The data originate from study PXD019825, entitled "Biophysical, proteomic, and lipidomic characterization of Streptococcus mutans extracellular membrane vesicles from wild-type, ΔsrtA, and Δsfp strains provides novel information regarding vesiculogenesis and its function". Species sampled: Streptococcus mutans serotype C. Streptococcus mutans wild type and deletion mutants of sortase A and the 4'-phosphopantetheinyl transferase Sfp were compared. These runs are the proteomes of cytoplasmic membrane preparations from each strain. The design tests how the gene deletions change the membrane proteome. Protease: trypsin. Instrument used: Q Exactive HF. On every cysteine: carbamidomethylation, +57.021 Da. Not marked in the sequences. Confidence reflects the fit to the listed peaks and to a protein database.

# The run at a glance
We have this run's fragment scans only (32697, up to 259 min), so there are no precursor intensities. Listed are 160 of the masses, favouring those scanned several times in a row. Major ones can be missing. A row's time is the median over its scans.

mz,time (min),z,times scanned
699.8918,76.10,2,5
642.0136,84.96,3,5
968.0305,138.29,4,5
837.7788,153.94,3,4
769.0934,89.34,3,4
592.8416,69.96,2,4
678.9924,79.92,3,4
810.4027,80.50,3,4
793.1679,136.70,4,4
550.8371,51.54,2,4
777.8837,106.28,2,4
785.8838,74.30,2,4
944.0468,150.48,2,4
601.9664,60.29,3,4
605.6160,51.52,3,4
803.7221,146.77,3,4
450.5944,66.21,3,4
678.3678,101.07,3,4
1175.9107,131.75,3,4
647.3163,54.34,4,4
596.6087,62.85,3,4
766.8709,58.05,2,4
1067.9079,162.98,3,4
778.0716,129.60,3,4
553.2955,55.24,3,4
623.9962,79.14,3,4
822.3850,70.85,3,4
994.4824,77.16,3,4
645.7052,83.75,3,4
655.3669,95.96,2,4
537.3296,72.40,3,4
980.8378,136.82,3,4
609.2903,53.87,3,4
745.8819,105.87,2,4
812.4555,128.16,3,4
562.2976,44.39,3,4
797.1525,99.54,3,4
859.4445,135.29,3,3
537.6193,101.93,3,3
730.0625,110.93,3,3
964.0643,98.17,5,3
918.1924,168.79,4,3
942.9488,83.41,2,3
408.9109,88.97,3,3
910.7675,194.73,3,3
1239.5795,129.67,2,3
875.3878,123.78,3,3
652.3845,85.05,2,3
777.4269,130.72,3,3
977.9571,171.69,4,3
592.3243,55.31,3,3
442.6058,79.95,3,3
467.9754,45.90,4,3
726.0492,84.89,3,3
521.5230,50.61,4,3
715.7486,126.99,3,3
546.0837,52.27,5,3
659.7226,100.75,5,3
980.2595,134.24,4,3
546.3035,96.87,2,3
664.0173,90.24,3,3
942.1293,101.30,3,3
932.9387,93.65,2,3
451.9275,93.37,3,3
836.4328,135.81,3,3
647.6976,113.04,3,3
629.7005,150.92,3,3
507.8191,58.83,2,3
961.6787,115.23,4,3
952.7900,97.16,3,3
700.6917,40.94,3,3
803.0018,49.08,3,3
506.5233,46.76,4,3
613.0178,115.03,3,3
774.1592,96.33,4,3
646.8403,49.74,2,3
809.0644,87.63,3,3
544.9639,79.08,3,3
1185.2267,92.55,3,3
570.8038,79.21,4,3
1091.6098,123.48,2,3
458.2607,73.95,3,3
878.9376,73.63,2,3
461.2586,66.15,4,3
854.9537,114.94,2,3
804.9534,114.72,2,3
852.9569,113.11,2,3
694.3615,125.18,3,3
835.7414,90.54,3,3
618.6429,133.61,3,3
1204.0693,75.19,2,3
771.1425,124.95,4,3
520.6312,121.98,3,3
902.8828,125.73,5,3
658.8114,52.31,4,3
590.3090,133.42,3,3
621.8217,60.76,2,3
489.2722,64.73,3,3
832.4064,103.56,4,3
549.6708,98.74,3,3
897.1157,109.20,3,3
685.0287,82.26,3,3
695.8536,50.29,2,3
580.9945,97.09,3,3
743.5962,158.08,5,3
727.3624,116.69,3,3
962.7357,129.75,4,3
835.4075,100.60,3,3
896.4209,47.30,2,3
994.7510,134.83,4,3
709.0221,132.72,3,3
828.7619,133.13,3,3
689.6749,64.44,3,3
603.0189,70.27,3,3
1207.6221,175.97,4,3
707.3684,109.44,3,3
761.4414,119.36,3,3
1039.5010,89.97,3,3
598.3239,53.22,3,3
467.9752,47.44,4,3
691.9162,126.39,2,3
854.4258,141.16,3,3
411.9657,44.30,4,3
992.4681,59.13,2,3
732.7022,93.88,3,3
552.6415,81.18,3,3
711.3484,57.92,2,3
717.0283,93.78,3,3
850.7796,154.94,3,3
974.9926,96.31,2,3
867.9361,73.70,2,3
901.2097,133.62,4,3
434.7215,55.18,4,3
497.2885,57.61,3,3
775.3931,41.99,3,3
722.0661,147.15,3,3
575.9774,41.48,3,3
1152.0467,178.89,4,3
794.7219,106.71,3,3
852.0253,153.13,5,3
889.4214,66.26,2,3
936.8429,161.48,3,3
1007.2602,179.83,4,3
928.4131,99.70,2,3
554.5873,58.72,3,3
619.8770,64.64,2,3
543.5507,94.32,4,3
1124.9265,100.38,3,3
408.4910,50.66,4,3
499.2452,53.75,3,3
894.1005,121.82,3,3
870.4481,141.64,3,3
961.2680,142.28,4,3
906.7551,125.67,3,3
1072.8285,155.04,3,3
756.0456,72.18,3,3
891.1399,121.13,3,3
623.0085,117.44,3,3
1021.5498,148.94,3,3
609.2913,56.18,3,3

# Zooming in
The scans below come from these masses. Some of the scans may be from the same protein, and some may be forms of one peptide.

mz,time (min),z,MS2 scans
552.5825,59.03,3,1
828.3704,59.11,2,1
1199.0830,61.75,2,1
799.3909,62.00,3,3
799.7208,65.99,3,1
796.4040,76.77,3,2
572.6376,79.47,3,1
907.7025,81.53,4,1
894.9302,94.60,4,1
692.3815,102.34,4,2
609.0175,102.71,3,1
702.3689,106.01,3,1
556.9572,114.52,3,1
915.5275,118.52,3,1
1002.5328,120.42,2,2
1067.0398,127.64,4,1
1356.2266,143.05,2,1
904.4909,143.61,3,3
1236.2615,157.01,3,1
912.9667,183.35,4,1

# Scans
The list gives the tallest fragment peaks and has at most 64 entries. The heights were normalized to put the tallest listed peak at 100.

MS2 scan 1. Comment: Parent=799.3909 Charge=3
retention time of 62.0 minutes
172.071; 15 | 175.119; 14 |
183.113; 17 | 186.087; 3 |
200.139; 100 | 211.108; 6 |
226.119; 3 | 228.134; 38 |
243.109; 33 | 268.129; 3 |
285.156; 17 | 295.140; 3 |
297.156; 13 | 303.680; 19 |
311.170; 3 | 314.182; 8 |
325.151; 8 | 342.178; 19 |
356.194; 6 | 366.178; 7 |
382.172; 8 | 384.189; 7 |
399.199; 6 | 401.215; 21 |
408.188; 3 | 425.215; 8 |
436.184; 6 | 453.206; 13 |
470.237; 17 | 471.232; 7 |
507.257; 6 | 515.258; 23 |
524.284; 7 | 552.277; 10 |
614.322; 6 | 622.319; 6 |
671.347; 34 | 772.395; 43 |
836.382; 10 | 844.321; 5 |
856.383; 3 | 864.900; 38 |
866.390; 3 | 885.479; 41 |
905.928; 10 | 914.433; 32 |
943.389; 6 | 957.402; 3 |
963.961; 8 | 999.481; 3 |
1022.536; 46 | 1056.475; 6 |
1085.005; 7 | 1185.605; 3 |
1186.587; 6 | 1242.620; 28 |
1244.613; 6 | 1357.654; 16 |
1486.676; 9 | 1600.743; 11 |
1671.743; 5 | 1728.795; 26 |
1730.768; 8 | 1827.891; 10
Call: NIGNAVVGANEDGYHLTGVNPER
P(correct): 0.99
Annotation: {"GN internal": 172.07, "y1+": 175.12, "NA internal": 186.09, "a2+": 200.14, "b2-NH3+": 211.11, "b2+": 228.13, "GNA internal": 243.11, "b3-NH3+": 268.13, "b3+": 285.16, "VNP internal": 311.17, "GNAV internal": 342.18, "IGNA internal": 356.19, "b4-NH3+": 382.17, "y3-NH3+": 384.19, "b4+": 399.20, "y3+": 401.22, "b5-NH3+": 453.21, "b5+": 470.24, "GYHL internal": 471.23, "y4+": 515.26, "b6-NH3+": 552.28, "y5+": 614.32, "y6+": 671.35, "y7+": 772.40, "y15++": 836.38, "y16-NH3++": 856.38, "y16++": 864.90, "y8+": 885.48, "y17-NH3++": 905.93, "y17++": 914.43, "y18++": 963.96, "y19++": 999.48, "y9+": 1022.54, "y21++": 1085.01, "y10+": 1185.61, "y11+": 1242.62, "y12+": 1357.65, "y13+": 1486.68, "y14+": 1600.74, "y16+": 1728.80}

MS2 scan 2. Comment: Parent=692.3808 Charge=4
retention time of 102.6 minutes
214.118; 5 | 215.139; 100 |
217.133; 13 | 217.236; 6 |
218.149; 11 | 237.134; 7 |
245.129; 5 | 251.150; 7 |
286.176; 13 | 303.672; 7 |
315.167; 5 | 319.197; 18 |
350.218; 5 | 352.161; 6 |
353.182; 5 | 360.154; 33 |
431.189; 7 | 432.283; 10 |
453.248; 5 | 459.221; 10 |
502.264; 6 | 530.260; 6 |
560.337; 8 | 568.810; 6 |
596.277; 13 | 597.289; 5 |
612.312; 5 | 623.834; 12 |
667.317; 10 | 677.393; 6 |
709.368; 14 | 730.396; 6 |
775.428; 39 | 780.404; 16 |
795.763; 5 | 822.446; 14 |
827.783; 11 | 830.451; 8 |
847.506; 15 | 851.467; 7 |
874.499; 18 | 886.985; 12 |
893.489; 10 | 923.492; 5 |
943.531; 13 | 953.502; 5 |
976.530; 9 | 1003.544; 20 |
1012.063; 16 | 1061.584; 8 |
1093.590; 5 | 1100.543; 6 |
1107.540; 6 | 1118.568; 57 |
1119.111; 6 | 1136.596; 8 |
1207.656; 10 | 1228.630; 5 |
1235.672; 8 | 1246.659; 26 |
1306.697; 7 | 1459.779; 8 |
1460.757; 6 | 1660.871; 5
Call: TLAPFDVHLITVNVKDEVSQQLTAK
P(correct): 0.99
Annotation: {"VN internal": 214.12, "b2+": 215.14, "PF-CO internal": 217.13, "y2+": 218.15, "VH internal": 237.13, "PF internal": 245.13, "HL internal": 251.15, "b3+": 286.18, "TVN internal": 315.17, "y3+": 319.20, "VHL internal": 350.22, "DVH internal": 352.16, "PFD internal": 360.15, "APFD internal": 431.19, "y4+": 432.28, "PFDV internal": 459.22, "y5+": 560.34, "y11++": 623.83, "PFDVHL internal": 709.37, "y13++": 730.40, "y7+": 775.43, "y22+++": 827.78, "y15++": 830.45, "y23+++": 851.47, "y8+": 874.50, "y16++": 886.99, "y17++": 943.53, "b9-H2O+": 976.53, "y9+": 1003.54, "y18++": 1012.06, "y19++": 1061.58, "y10-H2O+": 1100.54, "y10+": 1118.57, "y20++": 1119.11, "y11+": 1246.66, "y13+": 1459.78}

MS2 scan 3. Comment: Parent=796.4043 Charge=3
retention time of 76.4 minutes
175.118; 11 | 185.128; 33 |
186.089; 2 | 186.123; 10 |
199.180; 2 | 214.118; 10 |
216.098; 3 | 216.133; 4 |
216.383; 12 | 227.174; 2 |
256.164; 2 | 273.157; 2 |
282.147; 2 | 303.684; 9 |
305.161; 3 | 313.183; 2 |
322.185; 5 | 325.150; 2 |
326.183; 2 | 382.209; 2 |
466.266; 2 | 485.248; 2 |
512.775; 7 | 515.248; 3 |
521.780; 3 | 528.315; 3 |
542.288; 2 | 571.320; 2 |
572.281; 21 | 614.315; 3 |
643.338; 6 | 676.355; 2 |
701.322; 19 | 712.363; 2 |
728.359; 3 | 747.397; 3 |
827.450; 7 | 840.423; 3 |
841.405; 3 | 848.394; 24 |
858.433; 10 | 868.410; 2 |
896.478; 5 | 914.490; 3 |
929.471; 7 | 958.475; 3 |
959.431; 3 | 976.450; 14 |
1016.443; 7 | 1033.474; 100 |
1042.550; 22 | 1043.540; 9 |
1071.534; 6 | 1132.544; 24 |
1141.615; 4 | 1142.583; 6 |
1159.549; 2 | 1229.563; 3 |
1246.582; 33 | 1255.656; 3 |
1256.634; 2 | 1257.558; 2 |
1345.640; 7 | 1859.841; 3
Call: IAAGSKPTTSQVNVGQFESYFR
P(correct): 0.99
Annotation: {"y1+": 175.12, "b2+": 185.13, "VN-CO internal": 186.12, "VN internal": 214.12, "SQ internal": 216.10, "SK internal": 216.13, "b3+": 256.16, "GSK internal": 273.16, "y2-NH3+": 305.16, "b4+": 313.18, "y2+": 322.19, "b5-H2O+": 382.21, "y3+": 485.25, "b11-H2O++": 512.78, "PTTSQ internal": 515.25, "b11++": 521.78, "b6+": 528.32, "b12++": 571.32, "y4+": 572.28, "PTTSQV internal": 614.32, "y5+": 701.32, "y12-H2O++": 728.36, "b9+": 827.45, "y6+": 848.39, "b10-H2O+": 896.48, "b10+": 914.49, "y7-NH3+": 959.43, "y7+": 976.45, "y8-NH3+": 1016.44, "y8+": 1033.47, "b11+": 1042.55, "y9+": 1132.54, "b12+": 1141.62, "y10-NH3+": 1229.56, "y10+": 1246.58, "b13+": 1255.66, "y11+": 1345.64}

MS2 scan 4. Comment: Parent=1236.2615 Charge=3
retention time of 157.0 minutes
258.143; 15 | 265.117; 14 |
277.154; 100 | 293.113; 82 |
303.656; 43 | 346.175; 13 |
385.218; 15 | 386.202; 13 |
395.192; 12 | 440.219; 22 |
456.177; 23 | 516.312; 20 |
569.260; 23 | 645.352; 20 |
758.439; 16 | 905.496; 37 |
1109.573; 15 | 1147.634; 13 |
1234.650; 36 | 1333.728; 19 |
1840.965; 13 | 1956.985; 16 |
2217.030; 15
Call: unidentified
Part of the spectrum fits: YIYEYSLDQEADFLDSYEKVSELFLELQQK, charge 3, m/z 1235.93; its peaks: b2+ 277.15, b3+ 440.22, y4+ 516.31, b4+ 569.26, y6+ 758.44, y9+ 1147.63, y11+ 1333.73, y15+ 1840.97

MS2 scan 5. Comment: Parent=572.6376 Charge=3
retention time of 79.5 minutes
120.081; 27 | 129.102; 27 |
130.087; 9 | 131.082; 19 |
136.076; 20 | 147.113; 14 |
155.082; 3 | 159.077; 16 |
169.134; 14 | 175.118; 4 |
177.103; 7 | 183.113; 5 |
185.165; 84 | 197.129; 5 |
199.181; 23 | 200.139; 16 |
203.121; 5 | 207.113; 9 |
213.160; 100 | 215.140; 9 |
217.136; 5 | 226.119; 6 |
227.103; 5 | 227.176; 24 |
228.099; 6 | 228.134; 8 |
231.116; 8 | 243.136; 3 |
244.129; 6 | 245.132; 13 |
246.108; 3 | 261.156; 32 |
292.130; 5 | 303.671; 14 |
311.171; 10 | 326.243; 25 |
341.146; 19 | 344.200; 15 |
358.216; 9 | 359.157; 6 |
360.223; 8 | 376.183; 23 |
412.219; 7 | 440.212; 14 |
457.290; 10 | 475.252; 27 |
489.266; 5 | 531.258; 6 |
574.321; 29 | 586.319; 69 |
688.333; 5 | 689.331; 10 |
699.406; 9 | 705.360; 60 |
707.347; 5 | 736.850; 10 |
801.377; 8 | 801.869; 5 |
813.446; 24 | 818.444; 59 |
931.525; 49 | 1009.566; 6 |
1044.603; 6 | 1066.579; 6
Call: SASFGSLGPVNLPENVK
P(correct): 0.95
Annotation: {"Imm-F": 120.08, "y1-H2O+": 129.10, "y1-NH3+": 130.09, "a2+": 131.08, "y1+": 147.11, "b2+": 159.08, "b3-H2O+": 228.10, "b3+": 246.11, "SFG internal": 292.13, "PVN internal": 311.17, "PEN internal": 341.15, "y3+": 360.22, "PENV internal": 440.21, "y4+": 489.27, "y5+": 586.32, "b8-H2O+": 689.33, "y6+": 699.41, "y7+": 813.45, "y9+": 1009.57, "y10+": 1066.58}

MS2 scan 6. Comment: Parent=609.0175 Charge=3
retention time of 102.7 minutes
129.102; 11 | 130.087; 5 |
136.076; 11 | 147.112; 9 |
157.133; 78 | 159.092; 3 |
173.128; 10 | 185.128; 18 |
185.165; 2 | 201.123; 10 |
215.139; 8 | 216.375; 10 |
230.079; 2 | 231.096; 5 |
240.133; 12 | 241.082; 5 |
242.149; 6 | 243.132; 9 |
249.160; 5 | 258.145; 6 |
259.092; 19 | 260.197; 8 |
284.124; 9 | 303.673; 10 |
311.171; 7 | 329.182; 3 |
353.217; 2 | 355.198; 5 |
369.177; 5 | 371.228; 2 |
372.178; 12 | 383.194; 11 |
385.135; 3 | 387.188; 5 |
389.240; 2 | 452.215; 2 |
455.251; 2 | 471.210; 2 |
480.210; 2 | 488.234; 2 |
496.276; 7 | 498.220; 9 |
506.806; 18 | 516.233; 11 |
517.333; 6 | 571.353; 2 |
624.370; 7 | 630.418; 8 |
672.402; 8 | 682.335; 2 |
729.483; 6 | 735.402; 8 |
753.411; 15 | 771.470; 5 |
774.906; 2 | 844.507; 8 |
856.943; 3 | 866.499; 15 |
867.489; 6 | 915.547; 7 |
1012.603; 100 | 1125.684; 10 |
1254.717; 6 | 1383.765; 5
Call: AIGSIEEIPADVLKEIK
P(correct): 0.99
Annotation: {"y1-H2O+": 129.10, "y1-NH3+": 130.09, "y1+": 147.11, "a2+": 157.13, "SI-CO internal": 173.13, "b2+": 185.13, "SI internal": 201.12, "IE-CO internal": 215.14, "EE-CO internal": 231.10, "KE-H2O internal": 240.13, "EE-H2O internal": 241.08, "b3+": 242.15, "IE internal": 243.13, "KE internal": 258.15, "EE internal": 259.09, "y2+": 260.20, "PAD internal": 284.12, "b4-H2O+": 311.17, "b4+": 329.18, "y3-H2O+": 371.23, "IEE internal": 372.18, "PADV internal": 383.19, "GSIE internal": 387.19, "y3+": 389.24, "PADVL internal": 496.28, "y9++": 506.81, "y4+": 517.33, "PADVLK internal": 624.37, "y5+": 630.42, "b7-H2O+": 682.34, "y6+": 729.48, "b15-NH3++": 774.91, "y7+": 844.51, "y8+": 915.55, "y9+": 1012.60, "y10+": 1125.68, "y11+": 1254.72, "y12+": 1383.77}

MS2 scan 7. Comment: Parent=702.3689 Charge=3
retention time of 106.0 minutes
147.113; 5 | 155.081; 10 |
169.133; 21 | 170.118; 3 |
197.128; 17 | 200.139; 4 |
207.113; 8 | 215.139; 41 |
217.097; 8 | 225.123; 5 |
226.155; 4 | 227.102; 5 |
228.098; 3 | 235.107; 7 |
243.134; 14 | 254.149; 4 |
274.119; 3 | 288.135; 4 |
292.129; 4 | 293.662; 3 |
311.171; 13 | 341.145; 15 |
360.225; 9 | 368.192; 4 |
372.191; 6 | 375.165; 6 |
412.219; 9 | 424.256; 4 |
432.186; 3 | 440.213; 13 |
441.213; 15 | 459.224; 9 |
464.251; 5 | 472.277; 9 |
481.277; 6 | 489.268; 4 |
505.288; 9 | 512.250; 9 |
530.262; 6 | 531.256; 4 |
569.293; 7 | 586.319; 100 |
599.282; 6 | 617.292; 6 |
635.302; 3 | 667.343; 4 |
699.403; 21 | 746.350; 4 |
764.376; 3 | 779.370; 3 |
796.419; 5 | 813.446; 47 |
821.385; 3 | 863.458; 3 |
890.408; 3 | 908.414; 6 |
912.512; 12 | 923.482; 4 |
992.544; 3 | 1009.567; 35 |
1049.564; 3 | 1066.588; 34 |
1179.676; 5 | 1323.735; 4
Relative to scan 5, this peptide measures about 389.19 Da heavier. Shared peaks include scan 5's y1+, y3+, y4+, y5+, y6+, y7+, y9+ and y10+. Shifted by that mass: that scan's b3+ to 635.30 (b6+ here).
Call: EIFSASFGSLGPVNLPENVK
P(correct): 0.99
Annotation: {"y1+": 147.11, "GP internal": 155.08, "PV-CO internal": 169.13, "PV internal": 197.13, "FS-CO internal": 207.11, "a2+": 215.14, "FS-H2O internal": 217.10, "b2-H2O+": 225.12, "PE internal": 227.10, "FS internal": 235.11, "b2+": 243.13, "GPV internal": 254.15, "SFG-H2O internal": 274.12, "SFG internal": 292.13, "y5++": 293.66, "PVN internal": 311.17, "PEN internal": 341.15, "y3+": 360.23, "GPVN internal": 368.19, "b3-H2O+": 372.19, "PVNL internal": 424.26, "PENV internal": 440.21, "b4-H2O+": 459.22, "y4+": 489.27, "y9++": 505.29, "b5-H2O+": 530.26, "y5-NH3+": 569.29, "y5+": 586.32, "b6-H2O+": 617.29, "b6+": 635.30, "y6+": 699.40, "y7-NH3+": 796.42, "y7+": 813.45, "b8-H2O+": 821.39, "b9-H2O+": 908.41, "y8+": 912.51, "y9-NH3+": 992.54, "y9+": 1009.57, "y10-NH3+": 1049.56, "y10+": 1066.59, "y11+": 1179.68, "y13+": 1323.74}

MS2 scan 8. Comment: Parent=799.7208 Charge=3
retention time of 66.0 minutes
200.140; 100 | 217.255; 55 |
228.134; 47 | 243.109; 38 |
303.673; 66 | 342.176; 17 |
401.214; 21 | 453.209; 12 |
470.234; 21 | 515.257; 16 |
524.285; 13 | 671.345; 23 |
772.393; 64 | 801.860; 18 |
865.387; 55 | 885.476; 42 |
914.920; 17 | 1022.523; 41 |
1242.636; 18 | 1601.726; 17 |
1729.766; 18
Compared with scan 1, this peptide measures about 0.99 Da heavier. Recurring here: that scan's b5+, y3+, y4+, y6+, y7+, y8+, y9+ and y11+. Moved by the same mass, divided by the ion's charge: that scan's y14+ to 1601.73, y16+ to 1729.77, y16++ to 865.39, y17++ to 914.92.
Call: NIGNAVVGAN[+0.9840]EDGYHLTGVNPER
P(correct): 0.90
Annotation: {"a2+": 200.14, "b2+": 228.13, "GNA internal": 243.11, "GNAV internal": 342.18, "y3+": 401.21, "b5-NH3+": 453.21, "b5+": 470.23, "y4+": 515.26, "y6+": 671.35, "y7+": 772.39, "y16++": 865.39, "y8+": 885.48, "y17++": 914.92, "y9+": 1022.52, "y11+": 1242.64, "y14+": 1601.73, "y16+": 1729.77}

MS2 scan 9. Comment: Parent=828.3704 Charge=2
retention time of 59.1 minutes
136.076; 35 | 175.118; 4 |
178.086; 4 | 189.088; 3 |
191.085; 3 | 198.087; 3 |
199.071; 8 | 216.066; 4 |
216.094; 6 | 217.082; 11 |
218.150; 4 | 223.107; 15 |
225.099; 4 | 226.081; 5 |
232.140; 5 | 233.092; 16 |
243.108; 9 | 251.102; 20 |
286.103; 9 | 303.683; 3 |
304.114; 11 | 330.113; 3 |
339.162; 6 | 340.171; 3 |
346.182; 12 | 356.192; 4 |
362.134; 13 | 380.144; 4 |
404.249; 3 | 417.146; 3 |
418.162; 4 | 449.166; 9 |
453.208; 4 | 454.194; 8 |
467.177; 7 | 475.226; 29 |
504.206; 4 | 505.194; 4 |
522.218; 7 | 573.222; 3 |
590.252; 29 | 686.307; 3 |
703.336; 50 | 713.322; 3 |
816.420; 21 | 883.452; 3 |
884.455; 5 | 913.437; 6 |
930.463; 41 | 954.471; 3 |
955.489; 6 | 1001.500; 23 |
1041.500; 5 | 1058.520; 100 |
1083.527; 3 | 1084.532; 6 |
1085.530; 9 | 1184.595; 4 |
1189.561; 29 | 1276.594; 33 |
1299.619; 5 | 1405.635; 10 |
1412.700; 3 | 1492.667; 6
Call: YSESMGANILDENGR
P(correct): 0.99
Annotation: {"Imm-Y": 136.08, "y1+": 175.12, "SE-CO internal": 189.09, "SE-H2O internal": 199.07, "SE internal": 217.08, "a2+": 223.11, "y2+": 232.14, "b2-H2O+": 233.09, "b2+": 251.10, "SES-H2O internal": 286.10, "SES internal": 304.11, "y3+": 346.18, "b3-H2O+": 362.13, "b3+": 380.14, "b4-H2O+": 449.17, "b4+": 467.18, "y4+": 475.23, "y5-NH3+": 573.22, "y5+": 590.25, "y6-NH3+": 686.31, "y6+": 703.34, "y7+": 816.42, "y8-NH3+": 913.44, "y8+": 930.46, "y9+": 1001.50, "y10-NH3+": 1041.50, "y10+": 1058.52, "y11+": 1189.56, "y12+": 1276.59, "y13+": 1405.64, "y14+": 1492.67}
Further peaks fit a co-eluting peptide: QNLDVEAGSSFTSVAK, charge 2, m/z 826.91; its peaks: y2+ 218.15, b2+ 243.11, b3+ 356.19, y4+ 404.25, y9+ 883.45, y11+ 1083.53

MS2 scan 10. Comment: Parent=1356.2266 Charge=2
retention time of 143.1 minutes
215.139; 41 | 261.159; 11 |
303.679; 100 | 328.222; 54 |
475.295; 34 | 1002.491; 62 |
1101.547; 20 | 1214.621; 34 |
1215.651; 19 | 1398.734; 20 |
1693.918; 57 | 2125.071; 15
Call: TLLFIADDEPVVALLVGNDQVNEVK
P(correct): 0.90
Annotation: {"b2+": 215.14, "LF internal": 261.16, "b3+": 328.22, "b4+": 475.30, "y9+": 1002.49, "y10+": 1101.55, "b11+": 1214.62, "y13+": 1398.73, "y16+": 1693.92}

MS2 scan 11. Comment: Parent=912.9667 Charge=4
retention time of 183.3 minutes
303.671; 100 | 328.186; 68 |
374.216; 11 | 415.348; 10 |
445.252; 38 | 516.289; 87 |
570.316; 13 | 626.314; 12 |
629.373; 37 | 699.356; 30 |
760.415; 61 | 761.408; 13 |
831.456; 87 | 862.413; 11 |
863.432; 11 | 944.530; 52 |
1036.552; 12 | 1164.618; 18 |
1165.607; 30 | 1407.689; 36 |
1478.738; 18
Call: DIVLEEYPQASIEIVDTLAAAGGEGYLAMLAAQAR
P(correct): 0.90
Annotation: {"b3+": 328.19, "y3+": 374.22, "y4+": 445.25, "y5+": 516.29, "b5+": 570.32, "PQASIE internal": 626.31, "y6+": 629.37, "b6+": 699.36, "y7+": 760.42, "y8+": 831.46, "b7+": 862.41, "y9+": 944.53, "y11+": 1164.62, "y14+": 1407.69, "y15+": 1478.74}

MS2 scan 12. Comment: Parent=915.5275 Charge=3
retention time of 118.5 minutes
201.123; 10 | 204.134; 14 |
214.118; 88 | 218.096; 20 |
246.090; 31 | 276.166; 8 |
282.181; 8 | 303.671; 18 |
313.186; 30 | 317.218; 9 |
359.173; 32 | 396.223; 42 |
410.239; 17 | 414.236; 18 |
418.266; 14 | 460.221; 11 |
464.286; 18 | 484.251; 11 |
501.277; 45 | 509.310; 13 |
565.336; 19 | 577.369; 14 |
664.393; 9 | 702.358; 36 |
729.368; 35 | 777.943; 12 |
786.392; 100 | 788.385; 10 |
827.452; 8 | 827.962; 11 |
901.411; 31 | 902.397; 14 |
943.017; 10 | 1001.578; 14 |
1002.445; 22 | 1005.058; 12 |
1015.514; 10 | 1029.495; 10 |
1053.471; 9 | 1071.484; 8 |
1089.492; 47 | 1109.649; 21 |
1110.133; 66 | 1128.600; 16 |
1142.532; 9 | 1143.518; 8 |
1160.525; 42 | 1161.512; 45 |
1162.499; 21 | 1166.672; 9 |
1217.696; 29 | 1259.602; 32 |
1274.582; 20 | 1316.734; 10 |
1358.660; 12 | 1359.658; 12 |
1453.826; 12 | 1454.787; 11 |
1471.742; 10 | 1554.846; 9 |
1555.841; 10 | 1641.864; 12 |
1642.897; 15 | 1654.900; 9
Call: NVVTLPLGPVISTHVGPNTLAVFTIGK
P(correct): 0.99
Annotation: {"y4-NH3++": 201.12, "y2+": 204.13, "b2+": 214.12, "b3+": 313.19, "y3+": 317.22, "b4-H2O+": 396.22, "b4+": 414.24, "y4+": 418.27, "PLGPV internal": 464.29, "b5-H2O+": 509.31, "y5+": 565.34, "PLGPVI internal": 577.37, "y6+": 664.39, "y15++": 777.94, "y22++": 1109.65, "y12+": 1217.70, "y13+": 1316.73, "y14+": 1453.83, "y15+": 1554.85, "y15+ 13C": 1555.84, "y16+": 1641.86}
Further peaks fit a co-eluting peptide: NMITGAAQMDGAILVVASTDGPMPQTR, charge 3, m/z 915.78; its peaks: b2+ 246.09, y2+ 276.17, b3+ 359.17, b4+ 460.22, y4+ 501.28, y6+ 729.37, y7+ 786.39, y10+ 1089.49, y12+ 1259.60, b13+ 1274.58

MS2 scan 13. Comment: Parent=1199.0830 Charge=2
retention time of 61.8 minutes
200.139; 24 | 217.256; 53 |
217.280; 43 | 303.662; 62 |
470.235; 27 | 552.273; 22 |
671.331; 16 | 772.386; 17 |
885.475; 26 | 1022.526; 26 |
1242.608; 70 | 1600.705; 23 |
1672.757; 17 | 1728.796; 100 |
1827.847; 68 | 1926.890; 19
Call: NIGNAVVGANEDGYHLTGVNPER at M+1
P(correct): 0.90
Annotation: {"a2+": 200.14, "b5+": 470.24, "b6-NH3+": 552.27, "y6+": 671.33, "y7+": 772.39, "y8+": 885.48, "y9+": 1022.53, "y11+": 1242.61, "y14+": 1600.71, "y16+": 1728.80, "y17+": 1827.85, "y18+": 1926.89}

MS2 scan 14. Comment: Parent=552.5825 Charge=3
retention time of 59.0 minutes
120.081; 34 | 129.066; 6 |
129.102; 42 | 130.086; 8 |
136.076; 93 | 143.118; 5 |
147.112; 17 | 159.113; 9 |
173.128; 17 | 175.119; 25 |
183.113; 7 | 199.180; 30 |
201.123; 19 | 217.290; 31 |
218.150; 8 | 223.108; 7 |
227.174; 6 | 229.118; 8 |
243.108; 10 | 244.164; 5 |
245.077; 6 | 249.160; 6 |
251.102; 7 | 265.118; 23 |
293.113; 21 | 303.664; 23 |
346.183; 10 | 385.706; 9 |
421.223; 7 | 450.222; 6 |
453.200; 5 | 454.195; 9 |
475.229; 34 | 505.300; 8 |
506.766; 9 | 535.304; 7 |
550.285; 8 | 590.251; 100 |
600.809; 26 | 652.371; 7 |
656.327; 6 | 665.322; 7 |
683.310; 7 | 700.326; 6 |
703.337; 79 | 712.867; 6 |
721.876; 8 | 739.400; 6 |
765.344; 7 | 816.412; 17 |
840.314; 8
The same neutral mass as scan 9, at another charge and at about the same time. Recurring here: that scan's b2+, y1+, y3+, y4+, y5+, y6+ and y7+.
Call: YSESMGANILDENGR
P(correct): 0.99
Annotation: {"GA internal": 129.07, "Imm-Y": 136.08, "y1+": 175.12, "IL-CO internal": 199.18, "LD-CO internal": 201.12, "a2+": 223.11, "IL internal": 227.17, "LD internal": 229.12, "GAN internal": 243.11, "DE internal": 245.08, "b2+": 251.10, "y3+": 346.18, "y4+": 475.23, "y5+": 590.25, "y6+": 703.34, "y7+": 816.41, "b8+": 840.31}

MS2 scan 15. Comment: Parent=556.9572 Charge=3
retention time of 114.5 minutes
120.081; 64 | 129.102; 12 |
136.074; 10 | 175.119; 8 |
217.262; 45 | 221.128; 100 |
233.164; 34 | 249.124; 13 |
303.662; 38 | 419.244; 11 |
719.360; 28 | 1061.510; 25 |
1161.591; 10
Call: TFFLVDNLYHLMR
P(correct): 0.90
Annotation: {"Imm-F": 120.08, "Imm-Y": 136.07, "y1+": 175.12, "a2+": 221.13, "b2+": 249.12, "y3+": 419.24, "y5+": 719.36, "y8+": 1061.51}

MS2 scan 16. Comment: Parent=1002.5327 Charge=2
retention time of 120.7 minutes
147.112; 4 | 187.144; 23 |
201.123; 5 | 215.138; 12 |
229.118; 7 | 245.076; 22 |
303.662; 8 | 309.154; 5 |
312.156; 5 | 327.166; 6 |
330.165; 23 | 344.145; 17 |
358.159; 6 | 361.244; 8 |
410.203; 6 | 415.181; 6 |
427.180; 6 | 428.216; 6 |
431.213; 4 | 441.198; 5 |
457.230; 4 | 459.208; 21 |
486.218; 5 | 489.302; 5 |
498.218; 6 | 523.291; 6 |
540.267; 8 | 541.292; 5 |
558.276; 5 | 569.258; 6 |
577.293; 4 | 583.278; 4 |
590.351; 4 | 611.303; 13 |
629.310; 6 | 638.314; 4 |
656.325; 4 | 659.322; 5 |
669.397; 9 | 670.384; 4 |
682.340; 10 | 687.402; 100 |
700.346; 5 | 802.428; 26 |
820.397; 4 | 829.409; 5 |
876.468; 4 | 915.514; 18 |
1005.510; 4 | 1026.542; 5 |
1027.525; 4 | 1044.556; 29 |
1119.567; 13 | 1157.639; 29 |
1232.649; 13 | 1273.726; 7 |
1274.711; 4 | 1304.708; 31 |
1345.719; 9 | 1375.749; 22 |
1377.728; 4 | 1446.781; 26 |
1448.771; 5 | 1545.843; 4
Call: TIDEVAAFLEIDPTQTIK
P(correct): 0.99
Annotation: {"y1+": 147.11, "a2+": 187.14, "b2+": 215.14, "DE internal": 245.08, "PTQ-H2O internal": 309.15, "b3-H2O+": 312.16, "PTQ internal": 327.17, "b3+": 330.17, "DEV internal": 344.15, "IDE internal": 358.16, "y3+": 361.24, "DEVA internal": 415.18, "PTQT internal": 428.22, "b4-H2O+": 441.20, "IDEV internal": 457.23, "b4+": 459.21, "y4+": 489.30, "b5-H2O+": 540.27, "b5+": 558.28, "y5+": 590.35, "b6-H2O+": 611.30, "b6+": 629.31, "y6-H2O+": 669.40, "b7-H2O+": 682.34, "y6+": 687.40, "b7+": 700.35, "y7+": 802.43, "b8-H2O+": 829.41, "y8+": 915.51, "y9-H2O+": 1026.54, "y9-NH3+": 1027.53, "y9+": 1044.56, "y10+": 1157.64, "y11+": 1304.71, "y12+": 1375.75, "y13+": 1446.78, "y14+": 1545.84}
Further peaks fit a co-eluting peptide: DLTTDLLINESIVTTEAR, charge 2, m/z 1002.53; its peaks: b2+ 229.12, b4+ 431.21, y5+ 577.29, b6+ 659.32, y10+ 1119.57, y11+ 1232.65

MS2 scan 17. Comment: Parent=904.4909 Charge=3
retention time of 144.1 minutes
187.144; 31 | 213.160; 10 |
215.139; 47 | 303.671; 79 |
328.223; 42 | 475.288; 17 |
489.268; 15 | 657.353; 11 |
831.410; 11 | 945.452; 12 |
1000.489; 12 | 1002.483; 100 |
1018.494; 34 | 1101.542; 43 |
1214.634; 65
The same neutral mass as scan 10, in a different charge state. Shared peaks include scan 10's b2+, b3+, b4+, b11+, y9+ and y10+.
Call: TLLFIADDEPVVALLVGNDQVNEVK
P(correct): 0.90
Annotation: {"a2+": 187.14, "LV internal": 213.16, "b2+": 215.14, "b3+": 328.22, "b4+": 475.29, "y4+": 489.27, "y7+": 831.41, "y8+": 945.45, "b9-H2O+": 1000.49, "y9+": 1002.48, "b9+": 1018.49, "y10+": 1101.54, "b11+": 1214.63}

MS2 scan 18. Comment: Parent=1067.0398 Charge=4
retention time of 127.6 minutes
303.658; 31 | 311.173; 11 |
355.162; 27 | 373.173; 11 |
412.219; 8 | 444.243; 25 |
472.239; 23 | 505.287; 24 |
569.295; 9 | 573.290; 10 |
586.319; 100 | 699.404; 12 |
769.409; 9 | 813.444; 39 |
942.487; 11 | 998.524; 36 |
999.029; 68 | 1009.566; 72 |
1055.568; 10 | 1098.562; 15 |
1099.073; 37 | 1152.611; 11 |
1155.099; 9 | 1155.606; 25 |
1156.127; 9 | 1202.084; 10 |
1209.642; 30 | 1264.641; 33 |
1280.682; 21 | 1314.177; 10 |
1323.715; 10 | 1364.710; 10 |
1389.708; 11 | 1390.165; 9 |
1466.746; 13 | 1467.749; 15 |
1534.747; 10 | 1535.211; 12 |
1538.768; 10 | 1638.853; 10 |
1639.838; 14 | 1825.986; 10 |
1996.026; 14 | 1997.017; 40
Against scan 7, the neutral mass is about 2160.05 Da heavier. Recurring here: that scan's y5+, y6+, y7+, y9+, y9++ and y13+.
Call: LKNYLGADFLEPANEEEAREIFSASFGSLGPVNLPENVK
P(correct): 0.60
Next best: something else - 0.40
Annotation: {"PVN internal": 311.17, "y4-NH3+": 472.24, "y9++": 505.29, "y5-NH3+": 569.30, "y5+": 586.32, "y6+": 699.40, "y7+": 813.44, "y9+": 1009.57, "b21++": 1202.08, "b11+": 1264.64, "y13+": 1323.72, "b28-H2O++": 1534.75, "b28-NH3++": 1535.21}

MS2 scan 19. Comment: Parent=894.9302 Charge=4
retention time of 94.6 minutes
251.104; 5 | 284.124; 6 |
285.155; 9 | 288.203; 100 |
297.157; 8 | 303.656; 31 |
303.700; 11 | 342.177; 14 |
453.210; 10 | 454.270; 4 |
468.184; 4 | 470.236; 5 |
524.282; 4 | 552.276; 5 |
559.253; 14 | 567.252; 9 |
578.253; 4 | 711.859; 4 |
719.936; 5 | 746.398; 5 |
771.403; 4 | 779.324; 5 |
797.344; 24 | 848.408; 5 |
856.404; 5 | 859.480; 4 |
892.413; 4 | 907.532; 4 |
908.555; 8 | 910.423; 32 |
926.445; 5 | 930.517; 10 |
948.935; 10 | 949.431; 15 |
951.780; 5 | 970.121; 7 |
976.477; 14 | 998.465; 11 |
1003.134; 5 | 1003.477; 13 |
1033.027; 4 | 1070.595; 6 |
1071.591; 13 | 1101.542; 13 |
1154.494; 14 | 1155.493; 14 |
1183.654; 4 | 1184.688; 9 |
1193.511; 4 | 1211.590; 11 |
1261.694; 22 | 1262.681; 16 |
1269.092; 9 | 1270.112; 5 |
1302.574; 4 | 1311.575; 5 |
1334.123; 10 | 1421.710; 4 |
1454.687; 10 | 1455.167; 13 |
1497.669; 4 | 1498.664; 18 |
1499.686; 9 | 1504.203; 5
Relative to scan 1, the neutral mass is about 1180.54 Da heavier. Recurring here: scan 1's b3+ and b5+. Moved by the same mass, divided by the ion's charge: that scan's y16++ to 1455.17 (y26++ here).
Call: NIGNAVVGAN[+0.9840]EDGYHLTGVNPERDFEAAYVDIR
P(correct): 0.60
Next best: NIGNAVVGANEDGYHLTGVNPERDFEAAYVDIR at M+1 - 0.15; something else - 0.25
The 1 Da shift has two readings: isotope or deamidation.
Annotation (first sequence): {"b3+": 285.16, "y2+": 288.20, "GNAV internal": 342.18, "b5-NH3+": 453.21, "b5+": 470.24, "b6-NH3+": 552.28, "b18++": 892.41, "y17++": 976.48, "y27+++": 1003.48, "y18++": 1033.03, "y19++": 1101.54, "y21++": 1211.59, "y22++": 1269.09, "y26++": 1455.17}

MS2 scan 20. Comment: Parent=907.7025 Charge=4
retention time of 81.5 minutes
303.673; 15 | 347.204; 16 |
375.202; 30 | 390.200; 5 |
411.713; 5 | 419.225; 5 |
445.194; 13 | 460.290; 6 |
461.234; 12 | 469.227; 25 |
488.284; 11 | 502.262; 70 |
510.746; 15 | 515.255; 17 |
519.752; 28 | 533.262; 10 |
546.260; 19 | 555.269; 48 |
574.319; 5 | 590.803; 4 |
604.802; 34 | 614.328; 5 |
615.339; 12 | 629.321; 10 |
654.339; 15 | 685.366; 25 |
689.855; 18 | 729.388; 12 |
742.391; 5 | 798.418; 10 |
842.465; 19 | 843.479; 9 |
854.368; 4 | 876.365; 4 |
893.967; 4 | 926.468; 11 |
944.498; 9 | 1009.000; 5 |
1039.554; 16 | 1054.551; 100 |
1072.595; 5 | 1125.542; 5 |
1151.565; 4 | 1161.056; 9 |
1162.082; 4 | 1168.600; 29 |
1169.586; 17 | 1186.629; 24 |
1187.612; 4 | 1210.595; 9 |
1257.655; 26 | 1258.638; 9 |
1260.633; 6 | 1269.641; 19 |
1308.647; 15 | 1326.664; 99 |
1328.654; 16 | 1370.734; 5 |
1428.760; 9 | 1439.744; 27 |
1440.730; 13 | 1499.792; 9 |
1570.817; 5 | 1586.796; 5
Call: RATADVAHDTAVVAYANDSEAAENLKEQLLANEK
P(correct): 0.99
Annotation: {"y3+": 390.20, "b8++": 411.71, "y4+": 461.23, "b9++": 469.23, "b10-H2O++": 510.75, "b5+": 515.26, "b10++": 519.75, "b11-H2O++": 546.26, "b11++": 555.27, "y5+": 574.32, "b12++": 604.80, "b6+": 614.33, "b13++": 654.34, "b7+": 685.37, "b14++": 689.86, "y16++": 893.97, "y8+": 944.50, "y9+": 1072.60, "y20++": 1125.54, "y21++": 1161.06, "y22++": 1210.60, "y12+": 1428.76, "y13+": 1499.79, "y14+": 1570.82}

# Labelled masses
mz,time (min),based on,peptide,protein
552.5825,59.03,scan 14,YSESMGANILDENGR,proS
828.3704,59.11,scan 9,YSESMGANILDENGR,proS
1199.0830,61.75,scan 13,NIGNAVVGANEDGYHLTGVNPER at M+1,proS
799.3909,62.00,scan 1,NIGNAVVGANEDGYHLTGVNPER,proS
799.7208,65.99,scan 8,NIGNAVVGAN[+0.9840]EDGYHLTGVNPER,proS
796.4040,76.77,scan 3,IAAGSKPTTSQVNVGQFESYFR,DegV family protein (A0AAX1K1S5)
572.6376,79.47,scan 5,SASFGSLGPVNLPENVK,proS
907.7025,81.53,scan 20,RATADVAHDTAVVAYANDSEAAENLKEQLLANEK,DegV family protein (A0AAX1K1S5)
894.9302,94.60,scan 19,NIGNAVVGAN[+0.9840]EDGYHLTGVNPERDFEAAYVDIR (uncertain),"proS, if the peptide is right"
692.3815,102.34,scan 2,TLAPFDVHLITVNVKDEVSQQLTAK,proS
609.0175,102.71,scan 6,AIGSIEEIPADVLKEIK,proS
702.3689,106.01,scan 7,EIFSASFGSLGPVNLPENVK,proS
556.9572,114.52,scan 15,TFFLVDNLYHLMR,DegV family protein (A0AAX1K1S5)
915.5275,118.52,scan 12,NVVTLPLGPVISTHVGPNTLAVFTIGK,DegV family protein (A0AAX1K1S5)
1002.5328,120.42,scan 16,TIDEVAAFLEIDPTQTIK,proS
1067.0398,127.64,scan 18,LKNYLGADFLEPANEEEAREIFSASFGSLGPVNLPENVK (uncertain),"proS, if the peptide is right"
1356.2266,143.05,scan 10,TLLFIADDEPVVALLVGNDQVNEVK,proS
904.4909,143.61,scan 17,TLLFIADDEPVVALLVGNDQVNEVK,proS
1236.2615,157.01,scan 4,not assigned,-
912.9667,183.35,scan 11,DIVLEEYPQASIEIVDTLAAAGGEGYLAMLAAQAR,DegV family protein (A0AAX1K1S5)

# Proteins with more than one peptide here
- Scans 1, 2, 5, 6, 7, 8, 9, 10, 13, 14, 16 and 17: 8 peptides of Proline--tRNA ligase (proS, Q8DSJ9). These scans cover residues 229-245, 300-342, 362-381, 390-412, 455-469 and 517-541 of its 616 residues. Scans 18 and 19 may belong here too.
- Scans 3, 11, 12, 15 and 20: 5 peptides of DegV family protein (IGS65_008460, A0AAX1K1S5). These scans cover residues 54-75, 105-139, 161-173, 221-254 and 257-283 of its 286 residues.